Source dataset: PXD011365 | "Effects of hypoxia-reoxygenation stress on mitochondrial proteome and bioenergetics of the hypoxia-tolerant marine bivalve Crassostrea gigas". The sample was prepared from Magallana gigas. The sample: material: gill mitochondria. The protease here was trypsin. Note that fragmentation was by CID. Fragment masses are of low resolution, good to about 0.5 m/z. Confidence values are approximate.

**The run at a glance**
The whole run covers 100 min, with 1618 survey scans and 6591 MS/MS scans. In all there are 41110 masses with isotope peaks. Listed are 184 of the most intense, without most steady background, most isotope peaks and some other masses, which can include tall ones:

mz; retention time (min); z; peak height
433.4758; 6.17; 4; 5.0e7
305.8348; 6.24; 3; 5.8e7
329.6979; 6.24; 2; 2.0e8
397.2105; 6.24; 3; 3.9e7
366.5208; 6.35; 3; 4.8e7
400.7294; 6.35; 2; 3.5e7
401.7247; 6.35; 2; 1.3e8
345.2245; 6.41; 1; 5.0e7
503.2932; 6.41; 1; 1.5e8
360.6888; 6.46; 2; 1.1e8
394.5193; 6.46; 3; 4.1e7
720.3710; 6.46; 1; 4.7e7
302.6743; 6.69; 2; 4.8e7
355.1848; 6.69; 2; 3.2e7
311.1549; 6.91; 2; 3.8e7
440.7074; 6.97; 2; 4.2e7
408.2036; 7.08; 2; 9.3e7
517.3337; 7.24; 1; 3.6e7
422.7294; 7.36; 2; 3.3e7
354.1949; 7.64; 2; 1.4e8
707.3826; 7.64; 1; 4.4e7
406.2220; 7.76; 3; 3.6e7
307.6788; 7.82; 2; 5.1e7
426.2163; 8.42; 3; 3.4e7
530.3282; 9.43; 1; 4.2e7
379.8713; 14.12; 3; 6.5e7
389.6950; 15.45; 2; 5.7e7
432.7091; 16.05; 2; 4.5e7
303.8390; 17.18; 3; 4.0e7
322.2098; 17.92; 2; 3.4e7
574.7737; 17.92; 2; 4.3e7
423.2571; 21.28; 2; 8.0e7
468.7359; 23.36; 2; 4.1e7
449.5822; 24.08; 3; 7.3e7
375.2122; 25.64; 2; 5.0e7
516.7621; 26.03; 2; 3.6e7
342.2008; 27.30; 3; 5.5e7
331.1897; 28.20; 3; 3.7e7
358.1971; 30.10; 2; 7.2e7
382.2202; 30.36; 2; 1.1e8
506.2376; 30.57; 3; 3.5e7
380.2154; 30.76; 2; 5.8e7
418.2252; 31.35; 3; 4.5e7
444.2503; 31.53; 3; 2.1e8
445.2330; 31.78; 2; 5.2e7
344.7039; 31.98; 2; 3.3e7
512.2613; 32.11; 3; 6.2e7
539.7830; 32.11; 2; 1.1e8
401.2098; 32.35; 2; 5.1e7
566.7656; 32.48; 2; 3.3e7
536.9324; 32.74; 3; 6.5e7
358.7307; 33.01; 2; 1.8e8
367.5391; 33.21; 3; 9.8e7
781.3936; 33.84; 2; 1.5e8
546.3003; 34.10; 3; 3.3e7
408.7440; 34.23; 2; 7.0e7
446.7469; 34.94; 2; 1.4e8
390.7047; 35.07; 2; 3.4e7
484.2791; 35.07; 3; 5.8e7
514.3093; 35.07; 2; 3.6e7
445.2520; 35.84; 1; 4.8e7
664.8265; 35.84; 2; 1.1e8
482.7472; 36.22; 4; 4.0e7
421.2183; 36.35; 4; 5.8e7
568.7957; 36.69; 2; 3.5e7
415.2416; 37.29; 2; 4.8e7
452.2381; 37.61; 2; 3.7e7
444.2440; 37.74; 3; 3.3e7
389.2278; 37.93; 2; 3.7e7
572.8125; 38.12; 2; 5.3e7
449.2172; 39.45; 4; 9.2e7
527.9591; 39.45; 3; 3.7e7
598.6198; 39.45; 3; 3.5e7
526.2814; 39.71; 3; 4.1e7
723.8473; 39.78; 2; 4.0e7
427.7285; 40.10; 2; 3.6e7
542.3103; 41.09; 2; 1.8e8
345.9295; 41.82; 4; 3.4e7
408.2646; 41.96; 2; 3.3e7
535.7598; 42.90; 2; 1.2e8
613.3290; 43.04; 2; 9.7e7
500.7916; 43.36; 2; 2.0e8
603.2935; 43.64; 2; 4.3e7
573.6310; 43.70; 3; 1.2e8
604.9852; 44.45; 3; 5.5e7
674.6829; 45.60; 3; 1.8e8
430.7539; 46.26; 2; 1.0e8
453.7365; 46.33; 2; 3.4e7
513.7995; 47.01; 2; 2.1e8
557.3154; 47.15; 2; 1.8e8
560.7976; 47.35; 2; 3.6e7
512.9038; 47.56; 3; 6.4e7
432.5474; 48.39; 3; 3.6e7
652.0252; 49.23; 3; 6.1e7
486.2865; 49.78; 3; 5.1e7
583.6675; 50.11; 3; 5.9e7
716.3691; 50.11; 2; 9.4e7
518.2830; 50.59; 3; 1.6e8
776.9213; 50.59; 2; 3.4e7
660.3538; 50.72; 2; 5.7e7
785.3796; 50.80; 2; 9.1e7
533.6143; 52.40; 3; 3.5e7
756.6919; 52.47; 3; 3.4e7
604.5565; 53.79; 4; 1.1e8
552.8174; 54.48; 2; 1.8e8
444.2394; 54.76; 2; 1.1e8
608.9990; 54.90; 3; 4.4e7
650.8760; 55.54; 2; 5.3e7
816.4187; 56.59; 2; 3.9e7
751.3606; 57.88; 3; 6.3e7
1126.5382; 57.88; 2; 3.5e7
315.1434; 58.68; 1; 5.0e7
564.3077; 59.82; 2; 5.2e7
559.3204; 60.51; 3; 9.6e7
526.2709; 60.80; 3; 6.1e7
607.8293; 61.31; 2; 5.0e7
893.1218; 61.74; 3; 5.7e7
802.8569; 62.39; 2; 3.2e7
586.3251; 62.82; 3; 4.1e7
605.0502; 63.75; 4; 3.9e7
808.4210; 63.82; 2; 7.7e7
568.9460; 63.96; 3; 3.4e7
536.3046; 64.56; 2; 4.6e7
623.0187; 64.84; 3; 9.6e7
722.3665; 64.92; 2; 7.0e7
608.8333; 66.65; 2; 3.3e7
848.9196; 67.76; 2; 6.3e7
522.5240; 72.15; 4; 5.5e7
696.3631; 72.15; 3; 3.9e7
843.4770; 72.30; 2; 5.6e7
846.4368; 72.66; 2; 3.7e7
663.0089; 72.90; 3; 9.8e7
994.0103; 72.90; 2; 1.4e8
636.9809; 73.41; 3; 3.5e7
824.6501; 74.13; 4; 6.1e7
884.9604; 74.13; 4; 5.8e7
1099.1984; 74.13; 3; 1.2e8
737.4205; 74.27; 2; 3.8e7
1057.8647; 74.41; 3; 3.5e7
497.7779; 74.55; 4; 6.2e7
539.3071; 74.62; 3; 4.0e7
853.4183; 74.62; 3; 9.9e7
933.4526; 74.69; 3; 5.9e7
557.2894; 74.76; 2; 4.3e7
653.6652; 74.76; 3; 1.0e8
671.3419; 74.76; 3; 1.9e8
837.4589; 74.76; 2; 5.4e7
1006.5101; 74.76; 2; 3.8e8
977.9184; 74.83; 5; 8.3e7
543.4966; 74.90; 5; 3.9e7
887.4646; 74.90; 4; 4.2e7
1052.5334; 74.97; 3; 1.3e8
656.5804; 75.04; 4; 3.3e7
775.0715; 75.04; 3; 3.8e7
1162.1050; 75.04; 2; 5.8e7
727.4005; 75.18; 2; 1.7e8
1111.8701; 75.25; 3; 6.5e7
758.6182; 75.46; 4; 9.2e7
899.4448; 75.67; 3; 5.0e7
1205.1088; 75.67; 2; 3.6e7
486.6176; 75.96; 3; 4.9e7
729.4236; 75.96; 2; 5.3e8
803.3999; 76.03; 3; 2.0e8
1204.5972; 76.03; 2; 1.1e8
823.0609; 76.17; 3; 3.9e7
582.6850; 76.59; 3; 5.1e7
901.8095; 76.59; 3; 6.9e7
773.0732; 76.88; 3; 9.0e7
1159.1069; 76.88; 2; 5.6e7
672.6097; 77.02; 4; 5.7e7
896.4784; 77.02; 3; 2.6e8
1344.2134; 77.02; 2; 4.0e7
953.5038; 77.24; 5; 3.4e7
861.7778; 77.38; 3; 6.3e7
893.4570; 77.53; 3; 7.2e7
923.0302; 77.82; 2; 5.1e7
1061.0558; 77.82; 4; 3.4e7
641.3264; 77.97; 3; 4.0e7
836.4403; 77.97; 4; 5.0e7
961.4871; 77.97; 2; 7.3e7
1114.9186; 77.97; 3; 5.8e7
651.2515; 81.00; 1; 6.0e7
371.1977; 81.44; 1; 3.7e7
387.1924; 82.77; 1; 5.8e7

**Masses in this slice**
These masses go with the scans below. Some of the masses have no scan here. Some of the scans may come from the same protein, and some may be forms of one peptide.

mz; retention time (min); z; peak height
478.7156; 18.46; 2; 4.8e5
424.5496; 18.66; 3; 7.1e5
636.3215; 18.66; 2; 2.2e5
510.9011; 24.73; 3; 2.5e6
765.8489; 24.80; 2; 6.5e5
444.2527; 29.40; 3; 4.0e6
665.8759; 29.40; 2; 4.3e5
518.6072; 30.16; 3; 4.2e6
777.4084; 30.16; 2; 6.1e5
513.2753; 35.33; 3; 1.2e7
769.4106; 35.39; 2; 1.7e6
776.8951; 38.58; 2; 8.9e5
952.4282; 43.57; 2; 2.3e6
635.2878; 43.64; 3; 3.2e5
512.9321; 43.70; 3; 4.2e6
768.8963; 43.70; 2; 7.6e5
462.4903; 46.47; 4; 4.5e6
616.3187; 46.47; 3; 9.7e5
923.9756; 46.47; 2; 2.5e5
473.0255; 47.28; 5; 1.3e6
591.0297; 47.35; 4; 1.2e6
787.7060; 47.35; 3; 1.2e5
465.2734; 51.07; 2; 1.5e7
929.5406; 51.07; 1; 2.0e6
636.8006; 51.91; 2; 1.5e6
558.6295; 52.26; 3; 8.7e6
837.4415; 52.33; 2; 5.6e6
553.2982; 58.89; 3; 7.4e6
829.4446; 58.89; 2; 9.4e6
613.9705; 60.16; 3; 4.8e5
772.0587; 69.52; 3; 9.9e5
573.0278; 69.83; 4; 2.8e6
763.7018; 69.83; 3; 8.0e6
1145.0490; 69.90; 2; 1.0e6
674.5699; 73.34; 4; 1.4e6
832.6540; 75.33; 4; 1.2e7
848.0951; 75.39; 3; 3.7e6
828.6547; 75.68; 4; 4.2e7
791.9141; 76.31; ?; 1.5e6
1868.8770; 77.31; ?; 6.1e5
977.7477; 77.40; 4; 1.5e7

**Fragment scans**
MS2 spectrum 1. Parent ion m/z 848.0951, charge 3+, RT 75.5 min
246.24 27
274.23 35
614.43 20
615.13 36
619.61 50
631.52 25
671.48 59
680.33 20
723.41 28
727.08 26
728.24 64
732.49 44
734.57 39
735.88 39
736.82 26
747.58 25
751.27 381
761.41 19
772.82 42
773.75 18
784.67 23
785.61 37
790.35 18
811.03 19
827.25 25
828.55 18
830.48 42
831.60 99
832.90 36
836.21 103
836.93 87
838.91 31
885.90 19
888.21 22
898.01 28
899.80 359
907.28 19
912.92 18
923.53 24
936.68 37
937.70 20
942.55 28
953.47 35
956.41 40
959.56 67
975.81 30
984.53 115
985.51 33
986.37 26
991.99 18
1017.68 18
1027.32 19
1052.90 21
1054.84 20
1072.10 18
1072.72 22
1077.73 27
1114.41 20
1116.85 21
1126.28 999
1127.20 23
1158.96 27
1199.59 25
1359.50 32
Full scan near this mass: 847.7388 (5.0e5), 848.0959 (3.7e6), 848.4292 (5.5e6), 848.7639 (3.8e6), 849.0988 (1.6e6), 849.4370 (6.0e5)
Top candidate: QYPWGLVEVENLEHNDFIALR 99%
Ion assignments: 274.23 [b2-H2O]; 619.61 [y5]; 671.48 [y11²⁺]; 734.57 [y6]; 751.27 [y19³⁺]; 785.61 [y13²⁺]; 830.48 [y7-H2O]; 831.60 [y7-NH3]; 899.80 [y15²⁺]; 984.53 [y17²⁺]; 1072.72 [b9]; 1077.73 [y18²⁺]; 1126.28 [y19²⁺]

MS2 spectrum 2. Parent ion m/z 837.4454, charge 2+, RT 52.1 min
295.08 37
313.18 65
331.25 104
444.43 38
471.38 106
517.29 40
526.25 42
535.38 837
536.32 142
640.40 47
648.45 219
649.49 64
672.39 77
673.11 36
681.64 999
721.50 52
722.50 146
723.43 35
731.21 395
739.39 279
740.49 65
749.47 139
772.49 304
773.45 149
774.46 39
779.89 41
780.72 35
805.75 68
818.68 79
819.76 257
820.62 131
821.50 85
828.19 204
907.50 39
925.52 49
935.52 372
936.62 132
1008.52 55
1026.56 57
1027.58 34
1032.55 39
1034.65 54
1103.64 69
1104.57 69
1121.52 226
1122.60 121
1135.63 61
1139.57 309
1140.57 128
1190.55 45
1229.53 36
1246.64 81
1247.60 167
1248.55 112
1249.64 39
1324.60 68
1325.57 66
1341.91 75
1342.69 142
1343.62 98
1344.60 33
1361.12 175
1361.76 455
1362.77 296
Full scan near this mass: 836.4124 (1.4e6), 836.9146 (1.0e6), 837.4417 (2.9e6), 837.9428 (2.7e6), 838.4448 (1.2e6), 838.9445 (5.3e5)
Top candidate: VNVPETVVSTLPSGM[Oxidation]K 99%
Ion assignments: 295.08 [b3-H2O]; 313.18 [b3]; 517.29 [y5-H2O]; 535.38 [y5]; 536.32 [y5 isotope]; 640.40 [b6]; 648.45 [y6]; 649.49 [y6 isotope]; 681.64 [y13²⁺]; 721.50 [b7-H2O]; 722.50 [b7-NH3]; 723.43 [b7-NH3 isotope]; 731.21 [y14²⁺]; 739.39 [b7]; 740.49 [b7 isotope]; 749.47 [y7]; 907.50 [b9-H2O]; 925.52 [b9]; 935.52 [y9]; 936.62 [y9 isotope]; 1008.52 [b10-H2O]; 1026.56 [b10]; 1027.58 [b10 isotope]; 1034.65 [y10]; 1121.52 [b11-H2O]; 1122.60 [b11-H2O isotope]; 1135.63 [y11]; 1139.57 [b11]; 1140.57 [b11 isotope]; 1246.64 [y12-H2O]; 1247.60 [y12-NH3]; 1248.55 [y12-NH3 isotope]; 1361.76 [y13]

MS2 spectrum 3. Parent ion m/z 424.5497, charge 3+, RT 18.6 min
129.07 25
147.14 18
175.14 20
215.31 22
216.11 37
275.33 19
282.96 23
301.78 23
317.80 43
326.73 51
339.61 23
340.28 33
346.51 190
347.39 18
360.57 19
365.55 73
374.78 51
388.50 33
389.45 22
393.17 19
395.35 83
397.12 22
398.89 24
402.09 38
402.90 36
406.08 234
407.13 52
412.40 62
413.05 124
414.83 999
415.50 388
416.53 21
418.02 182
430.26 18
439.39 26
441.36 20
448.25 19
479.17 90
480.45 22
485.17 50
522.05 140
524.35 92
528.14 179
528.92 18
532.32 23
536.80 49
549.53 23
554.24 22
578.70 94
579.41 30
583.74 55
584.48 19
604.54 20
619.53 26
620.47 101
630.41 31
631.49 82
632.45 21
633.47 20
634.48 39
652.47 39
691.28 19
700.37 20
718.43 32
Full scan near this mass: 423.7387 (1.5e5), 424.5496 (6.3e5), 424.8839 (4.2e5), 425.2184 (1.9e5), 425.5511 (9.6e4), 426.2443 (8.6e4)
Top candidate: TKAFTAQEGYR 99%
Ion assignments: 326.73 [y5²⁺]; 395.35 [y3]; 413.05 [y7²⁺]; 439.39 [b8²⁺]; 522.05 [y9²⁺]; 524.35 [y4]; 620.47 [b6]; 652.47 [y5]

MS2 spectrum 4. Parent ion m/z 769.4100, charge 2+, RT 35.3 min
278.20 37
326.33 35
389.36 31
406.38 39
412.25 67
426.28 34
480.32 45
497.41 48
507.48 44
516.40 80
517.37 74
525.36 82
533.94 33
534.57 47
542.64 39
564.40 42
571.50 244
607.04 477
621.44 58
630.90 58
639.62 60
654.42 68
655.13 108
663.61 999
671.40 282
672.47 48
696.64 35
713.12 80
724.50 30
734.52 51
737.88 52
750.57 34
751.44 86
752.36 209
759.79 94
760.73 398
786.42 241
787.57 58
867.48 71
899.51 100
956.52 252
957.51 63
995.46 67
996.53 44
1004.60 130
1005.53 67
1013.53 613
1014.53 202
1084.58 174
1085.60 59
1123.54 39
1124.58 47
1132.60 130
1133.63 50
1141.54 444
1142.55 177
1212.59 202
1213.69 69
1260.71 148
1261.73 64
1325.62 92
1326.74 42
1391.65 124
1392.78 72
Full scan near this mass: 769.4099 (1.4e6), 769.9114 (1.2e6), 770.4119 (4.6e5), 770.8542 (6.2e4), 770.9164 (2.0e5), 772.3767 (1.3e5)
Top candidate: IVLAGAGGIDHQQMK 99%
Ion assignments: 278.20 [y2]; 326.33 [b3]; 406.38 [y3]; 426.28 [a5]; 497.41 [a6]; 525.36 [b6]; 564.40 [b7-H2O]; 571.50 [y11²⁺]; 607.04 [y12²⁺]; 621.44 [b8-H2O]; 663.61 [y13²⁺]; 671.40 [y5]; 672.47 [y5 isotope]; 713.12 [y14²⁺]; 724.50 [a9]; 734.52 [b9-H2O]; 752.36 [b9]; 760.73 [prec-H2O²⁺]; 786.42 [y6]; 787.57 [y6 isotope]; 867.48 [b10]; 899.51 [y7]; 956.52 [y8]; 957.51 [y8 isotope]; 995.46 [y9-H2O]; 1004.60 [b11]; 1005.53 [b11 isotope]; 1013.53 [y9]; 1014.53 [y9 isotope]; 1084.58 [y10]; 1085.60 [y10 isotope]; 1123.54 [y11-H2O]; 1124.58 [y11-NH3]; 1132.60 [b12]; 1133.63 [b12 isotope]; 1141.54 [y11]; 1142.55 [y11 isotope]; 1212.59 [y12]; 1213.69 [y12 isotope]; 1260.71 [b13]; 1261.73 [b13 isotope]; 1325.62 [y13]; 1326.74 [y13 isotope]; 1391.65 [b14]; 1392.78 [b14 isotope]

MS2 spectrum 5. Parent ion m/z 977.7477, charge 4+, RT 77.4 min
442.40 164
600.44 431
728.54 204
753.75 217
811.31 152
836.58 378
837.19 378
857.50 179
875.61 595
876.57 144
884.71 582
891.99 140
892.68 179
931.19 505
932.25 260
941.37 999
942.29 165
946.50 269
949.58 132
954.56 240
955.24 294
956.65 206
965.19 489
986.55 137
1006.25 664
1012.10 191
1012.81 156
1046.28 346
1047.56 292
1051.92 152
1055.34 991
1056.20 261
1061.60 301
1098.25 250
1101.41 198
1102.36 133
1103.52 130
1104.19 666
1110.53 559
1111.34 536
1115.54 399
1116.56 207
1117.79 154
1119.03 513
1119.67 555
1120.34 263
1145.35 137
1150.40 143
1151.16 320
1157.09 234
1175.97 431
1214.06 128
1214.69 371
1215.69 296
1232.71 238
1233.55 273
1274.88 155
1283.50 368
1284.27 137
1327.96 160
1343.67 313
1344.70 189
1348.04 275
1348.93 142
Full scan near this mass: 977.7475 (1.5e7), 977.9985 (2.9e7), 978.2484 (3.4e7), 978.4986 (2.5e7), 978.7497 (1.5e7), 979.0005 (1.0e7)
Top candidate: DVILREMEEVETNLQEVIFDHLHATAFQGTPLGR 99%
Ion assignments: 442.40 [y4]; 600.44 [y6]; 728.54 [y7]; 753.75 [y14²⁺]; 836.58 [b14²⁺]; 857.50 [b7]; 875.61 [y8]; 876.57 [y8 isotope]; 884.71 [y16²⁺]; 931.19 [b23³⁺]; 941.37 [y17²⁺]; 946.50 [y9]; 965.19 [b16²⁺]; 986.55 [b8]; 1012.10 [b26³⁺ or y27-H2O³⁺]; 1047.56 [y10]; 1055.34 [y19²⁺]; 1115.54 [b9]; 1116.56 [b9 isotope]; 1119.03 [y20²⁺]; 1175.97 [y21²⁺]; 1214.69 [b10]; 1215.69 [b10 isotope]; 1232.71 [y22²⁺]; 1283.50 [y23²⁺]; 1343.67 [b11]; 1344.70 [b11 isotope]; 1348.04 [y24²⁺]

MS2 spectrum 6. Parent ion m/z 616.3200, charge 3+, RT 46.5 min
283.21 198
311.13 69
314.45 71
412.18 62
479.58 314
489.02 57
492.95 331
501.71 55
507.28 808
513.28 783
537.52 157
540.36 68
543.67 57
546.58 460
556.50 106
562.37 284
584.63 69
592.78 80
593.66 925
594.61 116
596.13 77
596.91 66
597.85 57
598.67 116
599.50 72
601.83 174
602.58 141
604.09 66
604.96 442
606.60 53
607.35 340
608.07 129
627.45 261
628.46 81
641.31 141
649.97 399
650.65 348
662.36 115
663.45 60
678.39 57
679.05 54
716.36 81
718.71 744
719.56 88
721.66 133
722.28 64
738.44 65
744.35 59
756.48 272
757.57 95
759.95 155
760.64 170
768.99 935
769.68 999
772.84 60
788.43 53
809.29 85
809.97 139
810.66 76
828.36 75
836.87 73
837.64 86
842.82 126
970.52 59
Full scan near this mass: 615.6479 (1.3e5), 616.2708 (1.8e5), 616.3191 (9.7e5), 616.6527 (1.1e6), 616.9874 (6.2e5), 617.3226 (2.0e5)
Top candidate: YFTHLGRTDEPLLER 99%
Ion assignments: 283.21 [a2]; 311.13 [b2]; 412.18 [b3]; 479.58 [y12³⁺]; 489.02 [b8²⁺]; 513.28 [y13³⁺ or y4-NH3]; 537.52 [b9-H2O²⁺]; 546.58 [b9²⁺]; 593.66 [y10²⁺]; 601.83 [b10-H2O²⁺]; 627.45 [y5]; 628.46 [y5 isotope]; 649.97 [y11²⁺]; 662.36 [b5]; 663.45 [b5 isotope]; 718.71 [y12²⁺]; 738.44 [y6-H2O]; 756.48 [y6]; 757.57 [y6 isotope]; 759.95 [y13-H2O²⁺]; 768.99 [y13²⁺]; 836.87 [b14²⁺]; 842.82 [y14²⁺]

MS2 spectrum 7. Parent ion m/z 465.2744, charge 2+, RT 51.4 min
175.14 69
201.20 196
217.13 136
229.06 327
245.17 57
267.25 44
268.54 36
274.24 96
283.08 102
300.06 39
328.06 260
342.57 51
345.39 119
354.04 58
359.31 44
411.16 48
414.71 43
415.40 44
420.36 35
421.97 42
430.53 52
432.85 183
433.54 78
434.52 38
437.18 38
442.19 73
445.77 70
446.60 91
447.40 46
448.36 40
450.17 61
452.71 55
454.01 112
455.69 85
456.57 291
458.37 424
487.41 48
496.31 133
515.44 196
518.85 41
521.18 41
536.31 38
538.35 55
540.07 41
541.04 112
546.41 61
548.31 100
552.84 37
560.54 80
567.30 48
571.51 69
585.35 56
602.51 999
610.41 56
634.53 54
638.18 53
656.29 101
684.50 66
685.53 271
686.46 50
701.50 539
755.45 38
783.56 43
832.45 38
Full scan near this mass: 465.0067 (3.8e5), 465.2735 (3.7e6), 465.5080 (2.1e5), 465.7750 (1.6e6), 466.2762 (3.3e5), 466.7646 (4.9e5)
Top candidate: DLVSGLAVR 99%
Ion assignments: 175.14 [y1]; 201.20 [a2]; 229.06 [b2]; 274.24 [y2]; 328.06 [b3]; 345.39 [y3]; 415.40 [b4]; 456.57 [prec-H2O²⁺]; 458.37 [y4]; 515.44 [y5]; 567.30 [b6-H2O]; 602.51 [y6]; 656.29 [b7]; 684.50 [y7-NH3]; 701.50 [y7]; 755.45 [b8]

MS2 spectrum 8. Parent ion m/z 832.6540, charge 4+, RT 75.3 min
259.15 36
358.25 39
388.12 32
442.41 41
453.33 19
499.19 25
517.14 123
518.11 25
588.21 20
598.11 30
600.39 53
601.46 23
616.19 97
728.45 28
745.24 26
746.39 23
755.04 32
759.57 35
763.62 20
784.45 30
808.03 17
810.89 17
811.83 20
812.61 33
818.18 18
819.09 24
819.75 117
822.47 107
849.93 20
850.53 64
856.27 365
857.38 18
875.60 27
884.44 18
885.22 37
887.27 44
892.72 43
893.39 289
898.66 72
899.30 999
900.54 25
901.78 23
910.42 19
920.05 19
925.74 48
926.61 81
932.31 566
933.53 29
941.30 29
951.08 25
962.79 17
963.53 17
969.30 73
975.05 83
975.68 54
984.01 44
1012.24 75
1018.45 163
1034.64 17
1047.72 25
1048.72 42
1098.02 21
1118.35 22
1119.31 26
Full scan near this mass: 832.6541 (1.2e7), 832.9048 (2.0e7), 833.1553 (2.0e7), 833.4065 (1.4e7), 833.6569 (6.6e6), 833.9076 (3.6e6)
Relative to scan 5, this peptide measures about 580.37 Da lighter. Shared peaks include scan 5's y4, y6, y7, y10 and y20²⁺.
Top candidate: EM[Oxidation]EEVETNLQEVIFDHLHATAFQGTPLGR 99%
Ion assignments: 388.12 [b3-H2O]; 442.41 [y4]; 517.14 [b4-H2O]; 518.11 [b4-H2O isotope]; 600.39 [y6]; 601.46 [y6 isotope]; 616.19 [b5-H2O]; 728.45 [y7]; 822.47 [y22³⁺]; 856.27 [y23³⁺]; 932.31 [y25³⁺ or y17-H2O²⁺]; 975.05 [y26³⁺]; 1047.72 [y10]; 1119.31 [y20²⁺]

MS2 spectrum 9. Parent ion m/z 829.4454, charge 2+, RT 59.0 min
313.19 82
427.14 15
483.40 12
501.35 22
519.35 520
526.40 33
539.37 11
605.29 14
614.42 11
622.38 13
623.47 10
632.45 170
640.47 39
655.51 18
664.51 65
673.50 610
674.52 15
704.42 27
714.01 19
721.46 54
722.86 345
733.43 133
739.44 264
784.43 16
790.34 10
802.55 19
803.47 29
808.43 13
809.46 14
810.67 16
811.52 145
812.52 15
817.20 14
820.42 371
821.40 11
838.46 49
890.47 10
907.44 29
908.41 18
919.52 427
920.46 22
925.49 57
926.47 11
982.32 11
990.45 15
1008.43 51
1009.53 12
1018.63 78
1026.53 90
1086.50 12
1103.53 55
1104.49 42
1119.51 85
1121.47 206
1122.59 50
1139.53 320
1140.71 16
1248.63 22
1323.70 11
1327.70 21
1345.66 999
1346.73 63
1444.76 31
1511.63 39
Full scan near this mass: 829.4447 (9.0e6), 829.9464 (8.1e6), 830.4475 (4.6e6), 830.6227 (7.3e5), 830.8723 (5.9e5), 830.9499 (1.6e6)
Compared with scan 2, this peptide measures about 16.00 Da lighter. The peaks in common include that scan's b3, b6, b7, b9, b10 and b11. Shifted by that mass: scan 2's y5 to 519.35, y6 to 632.45, y7 to 733.43, y9 to 919.52, y10 to 1018.63.
Top candidate: VNVPETVVSTLPSGMK 99%
Ion assignments: 313.19 [b3]; 519.35 [y5]; 632.45 [y6]; 640.47 [b6]; 664.51 [y13-H2O²⁺]; 673.50 [y13²⁺]; 721.46 [b7-H2O]; 722.86 [y14²⁺]; 733.43 [y7]; 739.44 [b7]; 803.47 [y8-NH3]; 838.46 [b8]; 907.44 [b9-H2O]; 919.52 [y9]; 920.46 [y9 isotope]; 925.49 [b9]; 926.47 [b9 isotope]; 1008.43 [b10-H2O]; 1018.63 [y10]; 1026.53 [b10]; 1119.51 [y11]; 1139.53 [b11]; 1140.71 [b11 isotope]; 1248.63 [y12]; 1323.70 [b13]; 1327.70 [y13-H2O]; 1345.66 [y13]; 1346.73 [y13 isotope]; 1444.76 [y14]

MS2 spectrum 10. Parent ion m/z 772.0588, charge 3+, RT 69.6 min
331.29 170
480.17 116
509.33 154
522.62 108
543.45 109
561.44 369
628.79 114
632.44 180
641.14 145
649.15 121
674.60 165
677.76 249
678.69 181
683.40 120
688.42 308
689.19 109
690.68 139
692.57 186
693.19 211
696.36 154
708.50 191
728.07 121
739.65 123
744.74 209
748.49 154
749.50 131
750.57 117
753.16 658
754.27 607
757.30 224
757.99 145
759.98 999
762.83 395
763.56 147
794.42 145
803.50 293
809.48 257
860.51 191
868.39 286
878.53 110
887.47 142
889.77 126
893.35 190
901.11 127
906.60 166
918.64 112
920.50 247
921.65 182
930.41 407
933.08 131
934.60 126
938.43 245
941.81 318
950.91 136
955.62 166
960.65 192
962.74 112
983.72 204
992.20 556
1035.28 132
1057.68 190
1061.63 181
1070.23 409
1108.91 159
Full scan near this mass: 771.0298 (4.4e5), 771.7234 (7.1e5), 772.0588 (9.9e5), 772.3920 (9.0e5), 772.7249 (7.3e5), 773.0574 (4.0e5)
Top candidate: FAVDRNQVQFGLETFETGVR as its M+1 isotope 99%
Ion assignments: 331.29 [y3]; 561.44 [y5]; 688.42 [b12²⁺]; 692.57 [y12²⁺]; 708.50 [y6]; 753.16 [b13²⁺]; 803.50 [b14²⁺ or a7]; 809.48 [y7]; 920.50 [y8-H2O]; 921.65 [y8-H2O isotope]; 930.41 [b8]; 938.43 [y8]; 941.81 [b16²⁺]; 992.20 [b17²⁺]; 1070.23 [b19²⁺]

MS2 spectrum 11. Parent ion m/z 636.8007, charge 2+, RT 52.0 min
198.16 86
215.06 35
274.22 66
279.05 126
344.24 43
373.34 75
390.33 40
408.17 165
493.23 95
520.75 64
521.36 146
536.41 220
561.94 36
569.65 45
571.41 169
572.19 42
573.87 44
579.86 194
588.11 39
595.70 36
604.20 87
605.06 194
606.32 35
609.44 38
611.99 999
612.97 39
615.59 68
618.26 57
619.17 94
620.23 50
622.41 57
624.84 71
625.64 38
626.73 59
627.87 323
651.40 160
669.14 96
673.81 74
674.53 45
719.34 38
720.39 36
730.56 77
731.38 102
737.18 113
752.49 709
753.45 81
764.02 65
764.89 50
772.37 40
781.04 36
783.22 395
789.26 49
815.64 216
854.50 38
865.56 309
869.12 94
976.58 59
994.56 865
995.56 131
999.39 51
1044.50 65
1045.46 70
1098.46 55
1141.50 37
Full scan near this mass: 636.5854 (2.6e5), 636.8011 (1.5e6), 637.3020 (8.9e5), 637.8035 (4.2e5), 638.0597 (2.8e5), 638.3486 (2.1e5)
Top candidate: MM[Oxidation]EITDYVVR 95%
Ion assignments: 274.22 [y2]; 279.05 [b2]; 373.34 [y3]; 408.17 [b3]; 493.23 [a4]; 521.36 [b4]; 536.41 [y4]; 571.41 [y9²⁺]; 604.20 [b5-H2O]; 622.41 [b5]; 627.87 [prec-H2O²⁺]; 651.40 [y5]; 719.34 [b6-H2O]; 752.49 [y6]; 753.45 [y6 isotope]; 865.56 [y7]; 976.58 [y8-H2O]; 994.56 [y8]; 995.56 [y8 isotope]; 999.39 [b8]; 1098.46 [b9]

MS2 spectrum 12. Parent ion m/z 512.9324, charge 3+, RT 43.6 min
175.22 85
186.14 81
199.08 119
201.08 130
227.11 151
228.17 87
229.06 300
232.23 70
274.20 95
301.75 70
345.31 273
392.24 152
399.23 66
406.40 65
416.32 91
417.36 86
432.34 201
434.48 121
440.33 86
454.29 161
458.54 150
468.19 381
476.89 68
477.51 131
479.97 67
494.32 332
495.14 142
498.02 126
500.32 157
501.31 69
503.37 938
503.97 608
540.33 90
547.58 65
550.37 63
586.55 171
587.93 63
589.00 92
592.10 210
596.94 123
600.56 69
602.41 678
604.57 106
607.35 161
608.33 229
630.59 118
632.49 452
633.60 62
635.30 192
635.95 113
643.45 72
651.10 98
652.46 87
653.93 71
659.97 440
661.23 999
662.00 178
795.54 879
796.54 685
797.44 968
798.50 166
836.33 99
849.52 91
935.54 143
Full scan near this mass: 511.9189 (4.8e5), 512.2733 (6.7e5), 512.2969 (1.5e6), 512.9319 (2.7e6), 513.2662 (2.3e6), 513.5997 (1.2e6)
Compared with scan 7, the neutral mass is about 607.24 Da heavier. Recurring here: that scan's y1, y2, y3, y4 and y6. Shifted by that mass: that scan's b2 to 836.33 (b8 here), b3 to 935.54 (b9 here).
Top candidate: SMM[Oxidation]GGKDLVSGLAVR 98%
Ion assignments: 175.22 [y1]; 201.08 [b2-H2O]; 274.20 [y2]; 301.75 [y6²⁺]; 345.31 [y3]; 440.33 [y4-H2O or y13³⁺]; 458.54 [y4]; 468.19 [b9²⁺]; 540.33 [b11²⁺]; 586.55 [y12²⁺]; 587.93 [b12-H2O²⁺]; 596.94 [b12²⁺]; 602.41 [y6]; 608.33 [b6]; 632.49 [b13²⁺]; 659.97 [y13²⁺]; 836.33 [b8]; 935.54 [b9]

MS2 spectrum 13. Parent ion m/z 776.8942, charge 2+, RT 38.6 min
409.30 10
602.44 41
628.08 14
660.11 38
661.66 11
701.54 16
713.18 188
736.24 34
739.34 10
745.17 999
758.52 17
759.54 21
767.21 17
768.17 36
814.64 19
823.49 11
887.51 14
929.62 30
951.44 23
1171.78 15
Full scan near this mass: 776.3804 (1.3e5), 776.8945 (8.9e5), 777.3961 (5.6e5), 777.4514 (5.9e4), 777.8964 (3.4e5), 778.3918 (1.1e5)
Compared with scan 12, the neutral mass is about 16.00 Da heavier. The peaks in common include that scan's y6 and y13²⁺. Shifted by that mass: scan 12's b9 to 951.44.
Top candidate: SM[Oxidation]M[Oxidation]GGKDLVSGLAVR 90%
Ion assignments: 602.44 [y6]; 660.11 [y13²⁺]; 739.34 [b7]; 768.17 [prec-H2O²⁺]; 929.62 [y9]; 951.44 [b9]

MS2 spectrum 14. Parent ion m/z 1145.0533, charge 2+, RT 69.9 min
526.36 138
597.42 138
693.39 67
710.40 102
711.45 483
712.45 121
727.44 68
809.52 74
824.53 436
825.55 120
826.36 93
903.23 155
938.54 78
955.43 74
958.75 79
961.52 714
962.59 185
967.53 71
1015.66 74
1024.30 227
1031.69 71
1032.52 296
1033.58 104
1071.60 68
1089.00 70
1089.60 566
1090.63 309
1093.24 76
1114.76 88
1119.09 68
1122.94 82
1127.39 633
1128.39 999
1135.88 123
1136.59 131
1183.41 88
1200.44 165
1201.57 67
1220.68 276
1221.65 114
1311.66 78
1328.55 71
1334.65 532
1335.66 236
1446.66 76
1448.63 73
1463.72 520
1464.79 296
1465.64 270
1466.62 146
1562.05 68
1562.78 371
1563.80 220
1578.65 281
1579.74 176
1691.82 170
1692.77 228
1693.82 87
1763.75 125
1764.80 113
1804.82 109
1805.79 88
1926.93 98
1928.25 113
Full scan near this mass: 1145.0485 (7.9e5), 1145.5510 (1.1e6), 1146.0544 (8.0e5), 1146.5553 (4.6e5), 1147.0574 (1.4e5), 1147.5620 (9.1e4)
Top candidate: NQLELEVENMGAHLNAYTSR 99%
Ion assignments: 526.36 [y4]; 597.42 [y5]; 693.39 [y6-H2O]; 710.40 [b6-NH3]; 711.45 [y6]; 712.45 [y6 isotope]; 727.44 [b6]; 809.52 [b7-NH3]; 824.53 [y7]; 825.55 [y7 isotope]; 903.23 [y16²⁺]; 938.54 [b8-NH3]; 955.43 [b8]; 961.52 [y8]; 962.59 [y8 isotope]; 967.53 [y17²⁺]; 1024.30 [y18²⁺]; 1032.52 [y9]; 1033.58 [y9 isotope]; 1071.60 [y10-H2O]; 1089.60 [y10]; 1090.63 [y10 isotope]; 1135.88 [prec-H2O²⁺]; 1200.44 [b10]; 1201.57 [b10 isotope]; 1220.68 [y11]; 1221.65 [y11 isotope]; 1311.66 [b12-NH3]; 1328.55 [b12]; 1334.65 [y12]; 1335.66 [y12 isotope]; 1446.66 [y13-NH3]; 1448.63 [b13-NH3]; 1463.72 [y13]; 1464.79 [y13 isotope]; 1562.78 [y14]; 1563.80 [y14 isotope]; 1578.65 [b14]; 1579.74 [b14 isotope]; 1691.82 [y15]; 1692.77 [b15]; 1693.82 [b15 isotope]; 1763.75 [b16]; 1764.80 [b16 isotope]; 1804.82 [y16]; 1805.79 [y16 isotope]; 1926.93 [b17]

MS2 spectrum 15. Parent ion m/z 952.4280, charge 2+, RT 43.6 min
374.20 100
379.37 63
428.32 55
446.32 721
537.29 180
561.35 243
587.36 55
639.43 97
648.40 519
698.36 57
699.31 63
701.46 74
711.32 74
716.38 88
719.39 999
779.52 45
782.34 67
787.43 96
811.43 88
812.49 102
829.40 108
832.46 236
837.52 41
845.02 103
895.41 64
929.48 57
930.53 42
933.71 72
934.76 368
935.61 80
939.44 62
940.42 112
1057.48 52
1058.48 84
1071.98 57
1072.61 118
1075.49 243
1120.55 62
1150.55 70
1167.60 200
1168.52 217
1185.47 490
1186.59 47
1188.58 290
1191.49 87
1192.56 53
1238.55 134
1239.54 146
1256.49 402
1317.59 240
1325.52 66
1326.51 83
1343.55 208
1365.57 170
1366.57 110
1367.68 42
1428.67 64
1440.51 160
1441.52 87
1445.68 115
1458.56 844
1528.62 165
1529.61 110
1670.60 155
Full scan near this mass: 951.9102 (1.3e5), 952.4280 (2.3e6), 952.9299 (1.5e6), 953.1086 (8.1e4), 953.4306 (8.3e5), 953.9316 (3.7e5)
Top candidate: NTDQQELQDIASDPDSK 99%
Ion assignments: 428.32 [y4-H2O]; 446.32 [y4]; 561.35 [y5]; 587.36 [b5]; 648.40 [y6]; 698.36 [b6-H2O]; 699.31 [b6-NH3]; 701.46 [y7-H2O]; 716.38 [b6]; 719.39 [y7]; 787.43 [y14²⁺]; 811.43 [b7-H2O]; 812.49 [b7-NH3]; 829.40 [b7]; 832.46 [y8]; 845.02 [y15²⁺]; 895.41 [y16²⁺]; 939.44 [b8-H2O]; 940.42 [b8-NH3]; 1057.48 [y10-H2O]; 1058.48 [y10-NH3]; 1072.61 [b9]; 1075.49 [y10]; 1167.60 [b10-H2O]; 1168.52 [b10-NH3]; 1185.47 [b10]; 1186.59 [b10 isotope]; 1188.58 [y11]; 1238.55 [b11-H2O]; 1239.54 [b11-NH3]; 1256.49 [b11]; 1317.59 [y12]; 1325.52 [b12-H2O]; 1326.51 [b12-NH3]; 1343.55 [b12]; 1428.67 [y13-NH3]; 1440.51 [b13-H2O]; 1441.52 [b13-H2O isotope]; 1445.68 [y13]; 1458.56 [b13]; 1670.60 [b15]

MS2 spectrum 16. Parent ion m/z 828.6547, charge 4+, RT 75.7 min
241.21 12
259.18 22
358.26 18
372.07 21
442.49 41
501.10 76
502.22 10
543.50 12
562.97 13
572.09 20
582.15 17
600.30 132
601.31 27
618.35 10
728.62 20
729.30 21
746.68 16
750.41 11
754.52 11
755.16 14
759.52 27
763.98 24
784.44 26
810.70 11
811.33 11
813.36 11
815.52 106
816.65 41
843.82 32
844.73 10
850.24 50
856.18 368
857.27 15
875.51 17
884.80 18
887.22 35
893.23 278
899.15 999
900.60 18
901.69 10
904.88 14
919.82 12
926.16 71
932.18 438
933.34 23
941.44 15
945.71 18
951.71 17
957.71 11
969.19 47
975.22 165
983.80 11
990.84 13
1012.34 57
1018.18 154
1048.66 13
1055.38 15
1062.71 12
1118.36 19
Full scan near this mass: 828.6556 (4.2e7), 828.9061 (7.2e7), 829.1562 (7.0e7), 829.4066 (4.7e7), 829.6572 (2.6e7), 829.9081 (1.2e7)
Compared with scan 8, the neutral mass is about 16.00 Da lighter. Shared peaks include that scan's y4, y6, y7, y23³⁺ and y26³⁺.
Top candidate: EMEEVETNLQEVIFDHLHATAFQGTPLGR 99%
Ion assignments: 372.07 [b3-H2O]; 442.49 [y4]; 501.10 [b4-H2O]; 502.22 [b4-H2O isotope]; 600.30 [y6]; 601.31 [y6 isotope]; 728.62 [y7]; 729.30 [b6-H2O]; 856.18 [y23³⁺]; 893.23 [y24-H2O³⁺ or y24-NH3³⁺]; 899.15 [y24³⁺]; 932.18 [y25³⁺ or y17-H2O²⁺]; 975.22 [y26³⁺]; 1018.18 [y27³⁺]

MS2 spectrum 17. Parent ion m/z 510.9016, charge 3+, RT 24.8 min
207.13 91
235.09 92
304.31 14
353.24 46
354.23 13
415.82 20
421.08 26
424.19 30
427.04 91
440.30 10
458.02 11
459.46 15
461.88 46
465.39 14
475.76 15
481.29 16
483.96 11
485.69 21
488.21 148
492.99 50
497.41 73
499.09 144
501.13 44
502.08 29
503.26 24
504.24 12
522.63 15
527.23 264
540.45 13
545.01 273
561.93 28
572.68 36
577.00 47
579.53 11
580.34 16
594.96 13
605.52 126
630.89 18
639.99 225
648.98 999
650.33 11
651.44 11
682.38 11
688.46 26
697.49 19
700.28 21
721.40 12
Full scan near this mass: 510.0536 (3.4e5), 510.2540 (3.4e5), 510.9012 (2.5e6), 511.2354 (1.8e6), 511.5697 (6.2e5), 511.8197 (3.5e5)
Top candidate: SFSSEYGNRDNVR 99%
Ion assignments: 207.13 [a2]; 235.09 [b2]; 488.21 [y8-H2O²⁺]; 497.41 [y8²⁺]; 561.93 [y9²⁺]; 605.52 [y10²⁺]; 639.99 [y11-H2O²⁺]; 648.98 [y11²⁺]

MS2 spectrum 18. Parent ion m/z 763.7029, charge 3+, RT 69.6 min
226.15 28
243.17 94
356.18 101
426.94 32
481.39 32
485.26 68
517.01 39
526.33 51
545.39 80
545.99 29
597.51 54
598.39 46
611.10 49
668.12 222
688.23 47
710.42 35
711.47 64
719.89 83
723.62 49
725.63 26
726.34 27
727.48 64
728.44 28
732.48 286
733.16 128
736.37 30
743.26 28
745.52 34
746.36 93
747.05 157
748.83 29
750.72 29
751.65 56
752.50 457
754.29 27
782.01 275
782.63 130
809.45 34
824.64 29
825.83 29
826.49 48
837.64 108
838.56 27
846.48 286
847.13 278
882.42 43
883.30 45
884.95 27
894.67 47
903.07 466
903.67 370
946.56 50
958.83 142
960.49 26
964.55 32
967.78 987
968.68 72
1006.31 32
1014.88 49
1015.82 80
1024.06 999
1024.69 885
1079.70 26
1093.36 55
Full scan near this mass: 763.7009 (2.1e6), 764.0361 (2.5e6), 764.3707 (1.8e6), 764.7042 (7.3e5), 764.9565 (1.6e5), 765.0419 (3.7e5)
Same neutral mass as scan 14, at another charge and at about the same time. Shared peaks include scan 14's b6, y4, y5, y6, y7, y16²⁺, y17²⁺ and y18²⁺.
Top candidate: NQLELEVENMGAHLNAYTSR 99%
Ion assignments: 226.15 [b2-NH3]; 243.17 [b2]; 356.18 [b3]; 485.26 [b4]; 526.33 [y4]; 545.39 [y10²⁺]; 597.51 [y5]; 611.10 [y11²⁺]; 668.12 [y12²⁺]; 710.42 [b6-NH3]; 711.47 [y6]; 719.89 [y19-H2O³⁺]; 727.48 [b6]; 728.44 [b6 isotope]; 732.48 [y13²⁺]; 782.01 [y14²⁺]; 809.45 [b7-NH3]; 824.64 [y7]; 826.49 [b7]; 846.48 [y15²⁺]; 847.13 [b15²⁺]; 882.42 [b16²⁺]; 903.07 [y16²⁺]; 958.83 [y17-H2O²⁺ or y17-NH3²⁺]; 967.78 [y17²⁺]; 1024.06 [y18²⁺]

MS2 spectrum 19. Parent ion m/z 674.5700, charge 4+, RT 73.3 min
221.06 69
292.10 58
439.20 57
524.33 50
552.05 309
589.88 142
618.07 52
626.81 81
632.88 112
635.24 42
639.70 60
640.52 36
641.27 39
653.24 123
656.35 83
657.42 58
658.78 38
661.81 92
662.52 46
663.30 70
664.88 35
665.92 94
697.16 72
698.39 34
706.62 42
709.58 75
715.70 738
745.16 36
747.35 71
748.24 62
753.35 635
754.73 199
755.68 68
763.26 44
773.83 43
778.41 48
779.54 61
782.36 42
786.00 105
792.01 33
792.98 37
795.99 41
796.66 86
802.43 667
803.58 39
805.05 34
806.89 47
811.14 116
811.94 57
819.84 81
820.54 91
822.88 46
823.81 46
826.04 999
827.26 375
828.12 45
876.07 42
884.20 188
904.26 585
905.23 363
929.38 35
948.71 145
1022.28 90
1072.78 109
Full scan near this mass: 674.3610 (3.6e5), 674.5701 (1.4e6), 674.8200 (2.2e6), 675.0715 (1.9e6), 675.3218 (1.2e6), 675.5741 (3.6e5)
Top candidate: GYAFITFENPYDAEDAIKEMDKK 99%
Ion assignments: 221.06 [b2]; 292.10 [b3]; 439.20 [b4]; 552.05 [y14³⁺ or b5]; 589.88 [y15³⁺]; 632.88 [y16³⁺]; 635.24 [b6-H2O]; 653.24 [b6]; 715.70 [y18³⁺]; 753.35 [y19³⁺]; 782.36 [b7-H2O]; 802.43 [y20³⁺]; 826.04 [y21³⁺]; 884.20 [y15²⁺]; 929.38 [b8]; 948.71 [y16²⁺]; 1022.28 [y17²⁺]; 1072.78 [y18²⁺]

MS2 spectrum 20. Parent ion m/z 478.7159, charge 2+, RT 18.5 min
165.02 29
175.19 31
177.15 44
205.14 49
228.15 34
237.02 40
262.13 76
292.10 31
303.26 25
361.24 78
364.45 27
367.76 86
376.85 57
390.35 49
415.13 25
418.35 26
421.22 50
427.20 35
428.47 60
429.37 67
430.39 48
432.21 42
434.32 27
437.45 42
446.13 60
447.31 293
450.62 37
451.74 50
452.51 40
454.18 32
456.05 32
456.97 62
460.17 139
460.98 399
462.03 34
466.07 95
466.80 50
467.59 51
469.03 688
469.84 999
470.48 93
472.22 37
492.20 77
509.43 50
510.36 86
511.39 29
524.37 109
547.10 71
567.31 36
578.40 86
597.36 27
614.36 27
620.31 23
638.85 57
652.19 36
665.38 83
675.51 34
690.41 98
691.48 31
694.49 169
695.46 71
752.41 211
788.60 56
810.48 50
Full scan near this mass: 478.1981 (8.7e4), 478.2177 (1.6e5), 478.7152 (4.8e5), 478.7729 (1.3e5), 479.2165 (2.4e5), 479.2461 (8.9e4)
Top candidate: GFSSMGSQR 99%
Ion assignments: 175.19 [y1]; 177.15 [a2]; 205.14 [b2]; 292.10 [b3]; 303.26 [y2]; 361.24 [b4-H2O]; 367.76 [y7-H2O²⁺]; 390.35 [y3]; 429.37 [y4-H2O]; 447.31 [y4]; 469.84 [prec-H2O²⁺]; 492.20 [b5-H2O]; 510.36 [b5]; 511.39 [b5 isotope]; 567.31 [b6]; 578.40 [y5]; 665.38 [y6]; 752.41 [y7]

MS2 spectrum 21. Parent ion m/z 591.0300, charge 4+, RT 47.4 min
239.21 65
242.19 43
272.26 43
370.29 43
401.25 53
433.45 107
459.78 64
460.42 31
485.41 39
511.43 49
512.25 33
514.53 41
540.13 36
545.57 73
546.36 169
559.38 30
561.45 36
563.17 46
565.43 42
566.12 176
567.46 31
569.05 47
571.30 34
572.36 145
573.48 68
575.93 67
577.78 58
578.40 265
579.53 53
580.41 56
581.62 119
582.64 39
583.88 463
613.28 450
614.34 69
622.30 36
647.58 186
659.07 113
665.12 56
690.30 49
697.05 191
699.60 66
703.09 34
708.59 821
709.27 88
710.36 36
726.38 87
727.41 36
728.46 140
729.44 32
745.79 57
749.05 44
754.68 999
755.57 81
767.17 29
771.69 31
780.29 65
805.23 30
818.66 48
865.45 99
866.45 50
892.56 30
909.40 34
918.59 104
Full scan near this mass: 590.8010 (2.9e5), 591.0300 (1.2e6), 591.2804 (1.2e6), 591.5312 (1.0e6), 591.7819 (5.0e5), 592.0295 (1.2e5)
Top candidate: THMQDLKDVTNNVHYENFR 99%
Ion assignments: 239.21 [b2]; 370.29 [b3]; 433.45 [y6²⁺]; 546.36 [y13³⁺]; 565.43 [y4]; 583.88 [y14³⁺]; 613.28 [b5]; 614.34 [b5 isotope]; 647.58 [y10²⁺]; 697.05 [y11²⁺]; 708.59 [y17³⁺]; 709.27 [b6-NH3]; 726.38 [b6]; 727.41 [b6 isotope]; 728.46 [y5]; 729.44 [y5 isotope]; 754.68 [y12²⁺]; 865.45 [y6]; 866.45 [y6 isotope]

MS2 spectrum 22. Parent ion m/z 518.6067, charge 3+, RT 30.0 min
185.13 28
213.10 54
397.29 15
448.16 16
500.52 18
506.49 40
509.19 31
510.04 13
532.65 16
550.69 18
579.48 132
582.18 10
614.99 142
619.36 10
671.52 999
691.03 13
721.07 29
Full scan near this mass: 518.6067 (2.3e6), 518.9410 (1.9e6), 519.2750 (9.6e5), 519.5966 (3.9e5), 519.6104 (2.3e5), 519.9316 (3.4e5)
Compared with scan 4, the neutral mass is about 15.99 Da heavier. Shifted by that mass, divided by the ion's charge: scan 4's y11²⁺ to 579.48, y12²⁺ to 614.99, y13²⁺ to 671.52, y14²⁺ to 721.07.
Top candidate: IVLAGAGGIDHQQM[Oxidation]K 90%
Ion assignments: 185.13 [a2]; 213.10 [b2]; 506.49 [y9-H2O²⁺]; 579.48 [y11²⁺]; 614.99 [y12²⁺]; 671.52 [y13²⁺]; 721.07 [y14²⁺]

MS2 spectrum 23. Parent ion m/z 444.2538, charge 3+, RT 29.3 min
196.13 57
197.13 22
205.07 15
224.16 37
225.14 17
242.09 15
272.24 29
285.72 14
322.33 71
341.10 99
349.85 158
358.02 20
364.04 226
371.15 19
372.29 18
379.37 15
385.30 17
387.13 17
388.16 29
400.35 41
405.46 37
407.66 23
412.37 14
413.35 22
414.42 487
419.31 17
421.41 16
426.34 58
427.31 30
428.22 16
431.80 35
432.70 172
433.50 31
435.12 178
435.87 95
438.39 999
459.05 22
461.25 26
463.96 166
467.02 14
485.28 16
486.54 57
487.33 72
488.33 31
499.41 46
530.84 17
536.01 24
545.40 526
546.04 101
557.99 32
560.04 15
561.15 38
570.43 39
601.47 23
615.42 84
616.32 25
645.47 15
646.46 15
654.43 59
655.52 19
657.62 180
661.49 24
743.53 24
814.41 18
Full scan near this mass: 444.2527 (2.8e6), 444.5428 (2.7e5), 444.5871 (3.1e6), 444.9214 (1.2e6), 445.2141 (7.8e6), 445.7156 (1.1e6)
Top candidate: QIYVEQAVKPR 99%
Ion assignments: 224.16 [b2-H2O]; 272.24 [y2]; 349.85 [y6²⁺]; 364.04 [y9³⁺]; 400.35 [y3]; 414.42 [y7²⁺]; 438.39 [prec-H2O³⁺]; 463.96 [y8²⁺]; 487.33 [b4-NH3]; 488.33 [b4-NH3 isotope]; 499.41 [y4]; 545.40 [y9²⁺]; 570.43 [y5]; 615.42 [b5-H2O]; 616.32 [b5-H2O isotope]

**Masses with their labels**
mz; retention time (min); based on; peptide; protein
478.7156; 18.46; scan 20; GFSSMGSQR; RRM domain-containing protein (A0A8W8IWP3)
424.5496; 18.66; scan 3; TKAFTAQEGYR; VWFA domain-containing protein (A0A8W8ITY3)
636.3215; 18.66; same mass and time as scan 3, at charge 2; TKAFTAQEGYR; VWFA domain-containing protein (A0A8W8ITY3)
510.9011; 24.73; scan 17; SFSSEYGNRDNVR; VWFA domain-containing protein (A0A8W8ITY3)
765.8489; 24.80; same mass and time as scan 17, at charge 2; SFSSEYGNRDNVR; VWFA domain-containing protein (A0A8W8ITY3)
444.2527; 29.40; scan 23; QIYVEQAVKPR; RRM domain-containing protein (A0A8W8IWP3)
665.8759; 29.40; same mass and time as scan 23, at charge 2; QIYVEQAVKPR; RRM domain-containing protein (A0A8W8IWP3)
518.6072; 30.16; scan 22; IVLAGAGGIDHQQM[Oxidation]K; Mitochondrial-processing peptidase subunit beta (A0A8W8LKQ2)
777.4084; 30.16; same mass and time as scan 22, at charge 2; IVLAGAGGIDHQQM[Oxidation]K; Mitochondrial-processing peptidase subunit beta (A0A8W8LKQ2)
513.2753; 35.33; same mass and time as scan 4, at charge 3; IVLAGAGGIDHQQMK; Mitochondrial-processing peptidase subunit beta (A0A8W8LKQ2)
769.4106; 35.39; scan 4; IVLAGAGGIDHQQMK; Mitochondrial-processing peptidase subunit beta (A0A8W8LKQ2)
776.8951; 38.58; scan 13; SM[Oxidation]M[Oxidation]GGKDLVSGLAVR; Mitochondrial-processing peptidase subunit beta (A0A8W8LKQ2)
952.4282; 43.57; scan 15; NTDQQELQDIASDPDSK; VWFA domain-containing protein (A0A8W8ITY3)
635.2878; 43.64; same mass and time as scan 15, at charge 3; NTDQQELQDIASDPDSK; VWFA domain-containing protein (A0A8W8ITY3)
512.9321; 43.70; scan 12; SMM[Oxidation]GGKDLVSGLAVR; Mitochondrial-processing peptidase subunit beta (A0A8W8LKQ2)
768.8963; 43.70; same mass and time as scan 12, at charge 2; SMM[Oxidation]GGKDLVSGLAVR; Mitochondrial-processing peptidase subunit beta (A0A8W8LKQ2)
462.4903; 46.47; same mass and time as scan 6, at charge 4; YFTHLGRTDEPLLER; Mitochondrial-processing peptidase subunit beta (A0A8W8LKQ2)
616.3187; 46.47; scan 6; YFTHLGRTDEPLLER; Mitochondrial-processing peptidase subunit beta (A0A8W8LKQ2)
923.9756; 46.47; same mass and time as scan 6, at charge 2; YFTHLGRTDEPLLER; Mitochondrial-processing peptidase subunit beta (A0A8W8LKQ2)
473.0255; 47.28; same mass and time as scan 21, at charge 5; THMQDLKDVTNNVHYENFR; Septin-7 (K1PCA0)
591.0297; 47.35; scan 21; THMQDLKDVTNNVHYENFR; Septin-7 (K1PCA0)
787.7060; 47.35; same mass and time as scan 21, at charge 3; THMQDLKDVTNNVHYENFR; Septin-7 (K1PCA0)
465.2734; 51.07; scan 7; DLVSGLAVR; Mitochondrial-processing peptidase subunit beta (A0A8W8LKQ2)
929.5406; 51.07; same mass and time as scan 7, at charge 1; DLVSGLAVR; Mitochondrial-processing peptidase subunit beta (A0A8W8LKQ2)
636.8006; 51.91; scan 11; MM[Oxidation]EITDYVVR; Mitochondrial-processing peptidase subunit beta (A0A8W8LKQ2)
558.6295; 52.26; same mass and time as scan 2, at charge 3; VNVPETVVSTLPSGM[Oxidation]K; Mitochondrial-processing peptidase subunit beta (A0A8W8LKQ2)
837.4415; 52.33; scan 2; VNVPETVVSTLPSGM[Oxidation]K; Mitochondrial-processing peptidase subunit beta (A0A8W8LKQ2)
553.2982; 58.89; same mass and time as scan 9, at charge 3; VNVPETVVSTLPSGMK; Mitochondrial-processing peptidase subunit beta (A0A8W8LKQ2)
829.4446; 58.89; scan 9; VNVPETVVSTLPSGMK; Mitochondrial-processing peptidase subunit beta (A0A8W8LKQ2)
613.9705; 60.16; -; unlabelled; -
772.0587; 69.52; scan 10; FAVDRNQVQFGLETFETGVR as its M+1 isotope; VWFA domain-containing protein (A0A8W8ITY3)
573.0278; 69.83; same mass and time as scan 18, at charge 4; NQLELEVENMGAHLNAYTSR; Mitochondrial-processing peptidase subunit beta (A0A8W8LKQ2)
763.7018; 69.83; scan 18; NQLELEVENMGAHLNAYTSR; Mitochondrial-processing peptidase subunit beta (A0A8W8LKQ2)
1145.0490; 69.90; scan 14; NQLELEVENMGAHLNAYTSR; Mitochondrial-processing peptidase subunit beta (A0A8W8LKQ2)
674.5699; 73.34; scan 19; GYAFITFENPYDAEDAIKEMDKK; RRM domain-containing protein (A0A8W8IWP3)
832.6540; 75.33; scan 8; EM[Oxidation]EEVETNLQEVIFDHLHATAFQGTPLGR; Mitochondrial-processing peptidase subunit beta (A0A8W8LKQ2)
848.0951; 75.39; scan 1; QYPWGLVEVENLEHNDFIALR; Septin-7 (K1PCA0)
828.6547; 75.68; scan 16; EMEEVETNLQEVIFDHLHATAFQGTPLGR; Mitochondrial-processing peptidase subunit beta (A0A8W8LKQ2)
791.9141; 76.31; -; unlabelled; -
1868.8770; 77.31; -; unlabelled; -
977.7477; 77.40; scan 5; DVILREMEEVETNLQEVIFDHLHATAFQGTPLGR; Mitochondrial-processing peptidase subunit beta (A0A8W8LKQ2)

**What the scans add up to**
- Scans 1 and 21: 2 peptides of Septin-7 (CGI_10003886, K1PCA0, Magallana gigas). These scans cover residues 420-440 and 446-464 of its 624 residues.
- Scans 2, 4, 5, 6, 7, 8, 9, 11, 12, 13, 14, 16, 18 and 22: 9 peptides of Mitochondrial-processing peptidase subunit beta (A0A8W8LKQ2, Magallana gigas). These scans cover residues 38-53, 102-121, 161-194, 224-238, 244-258, 315-329 and 363-372 of its 478 residues.
- Scans 3, 10, 15 and 17: 4 peptides of VWFA domain-containing protein (A0A8W8ITY3, Magallana gigas). These scans cover residues 102-121, 214-230, 358-368 and 547-559 of its 636 residues.
- Scans 19, 20 and 23: 3 peptides of RRM domain-containing protein (A0A8W8IWP3, Magallana gigas). These scans cover residues 52-74, 80-90 and 1041-1049 of its 1138 residues.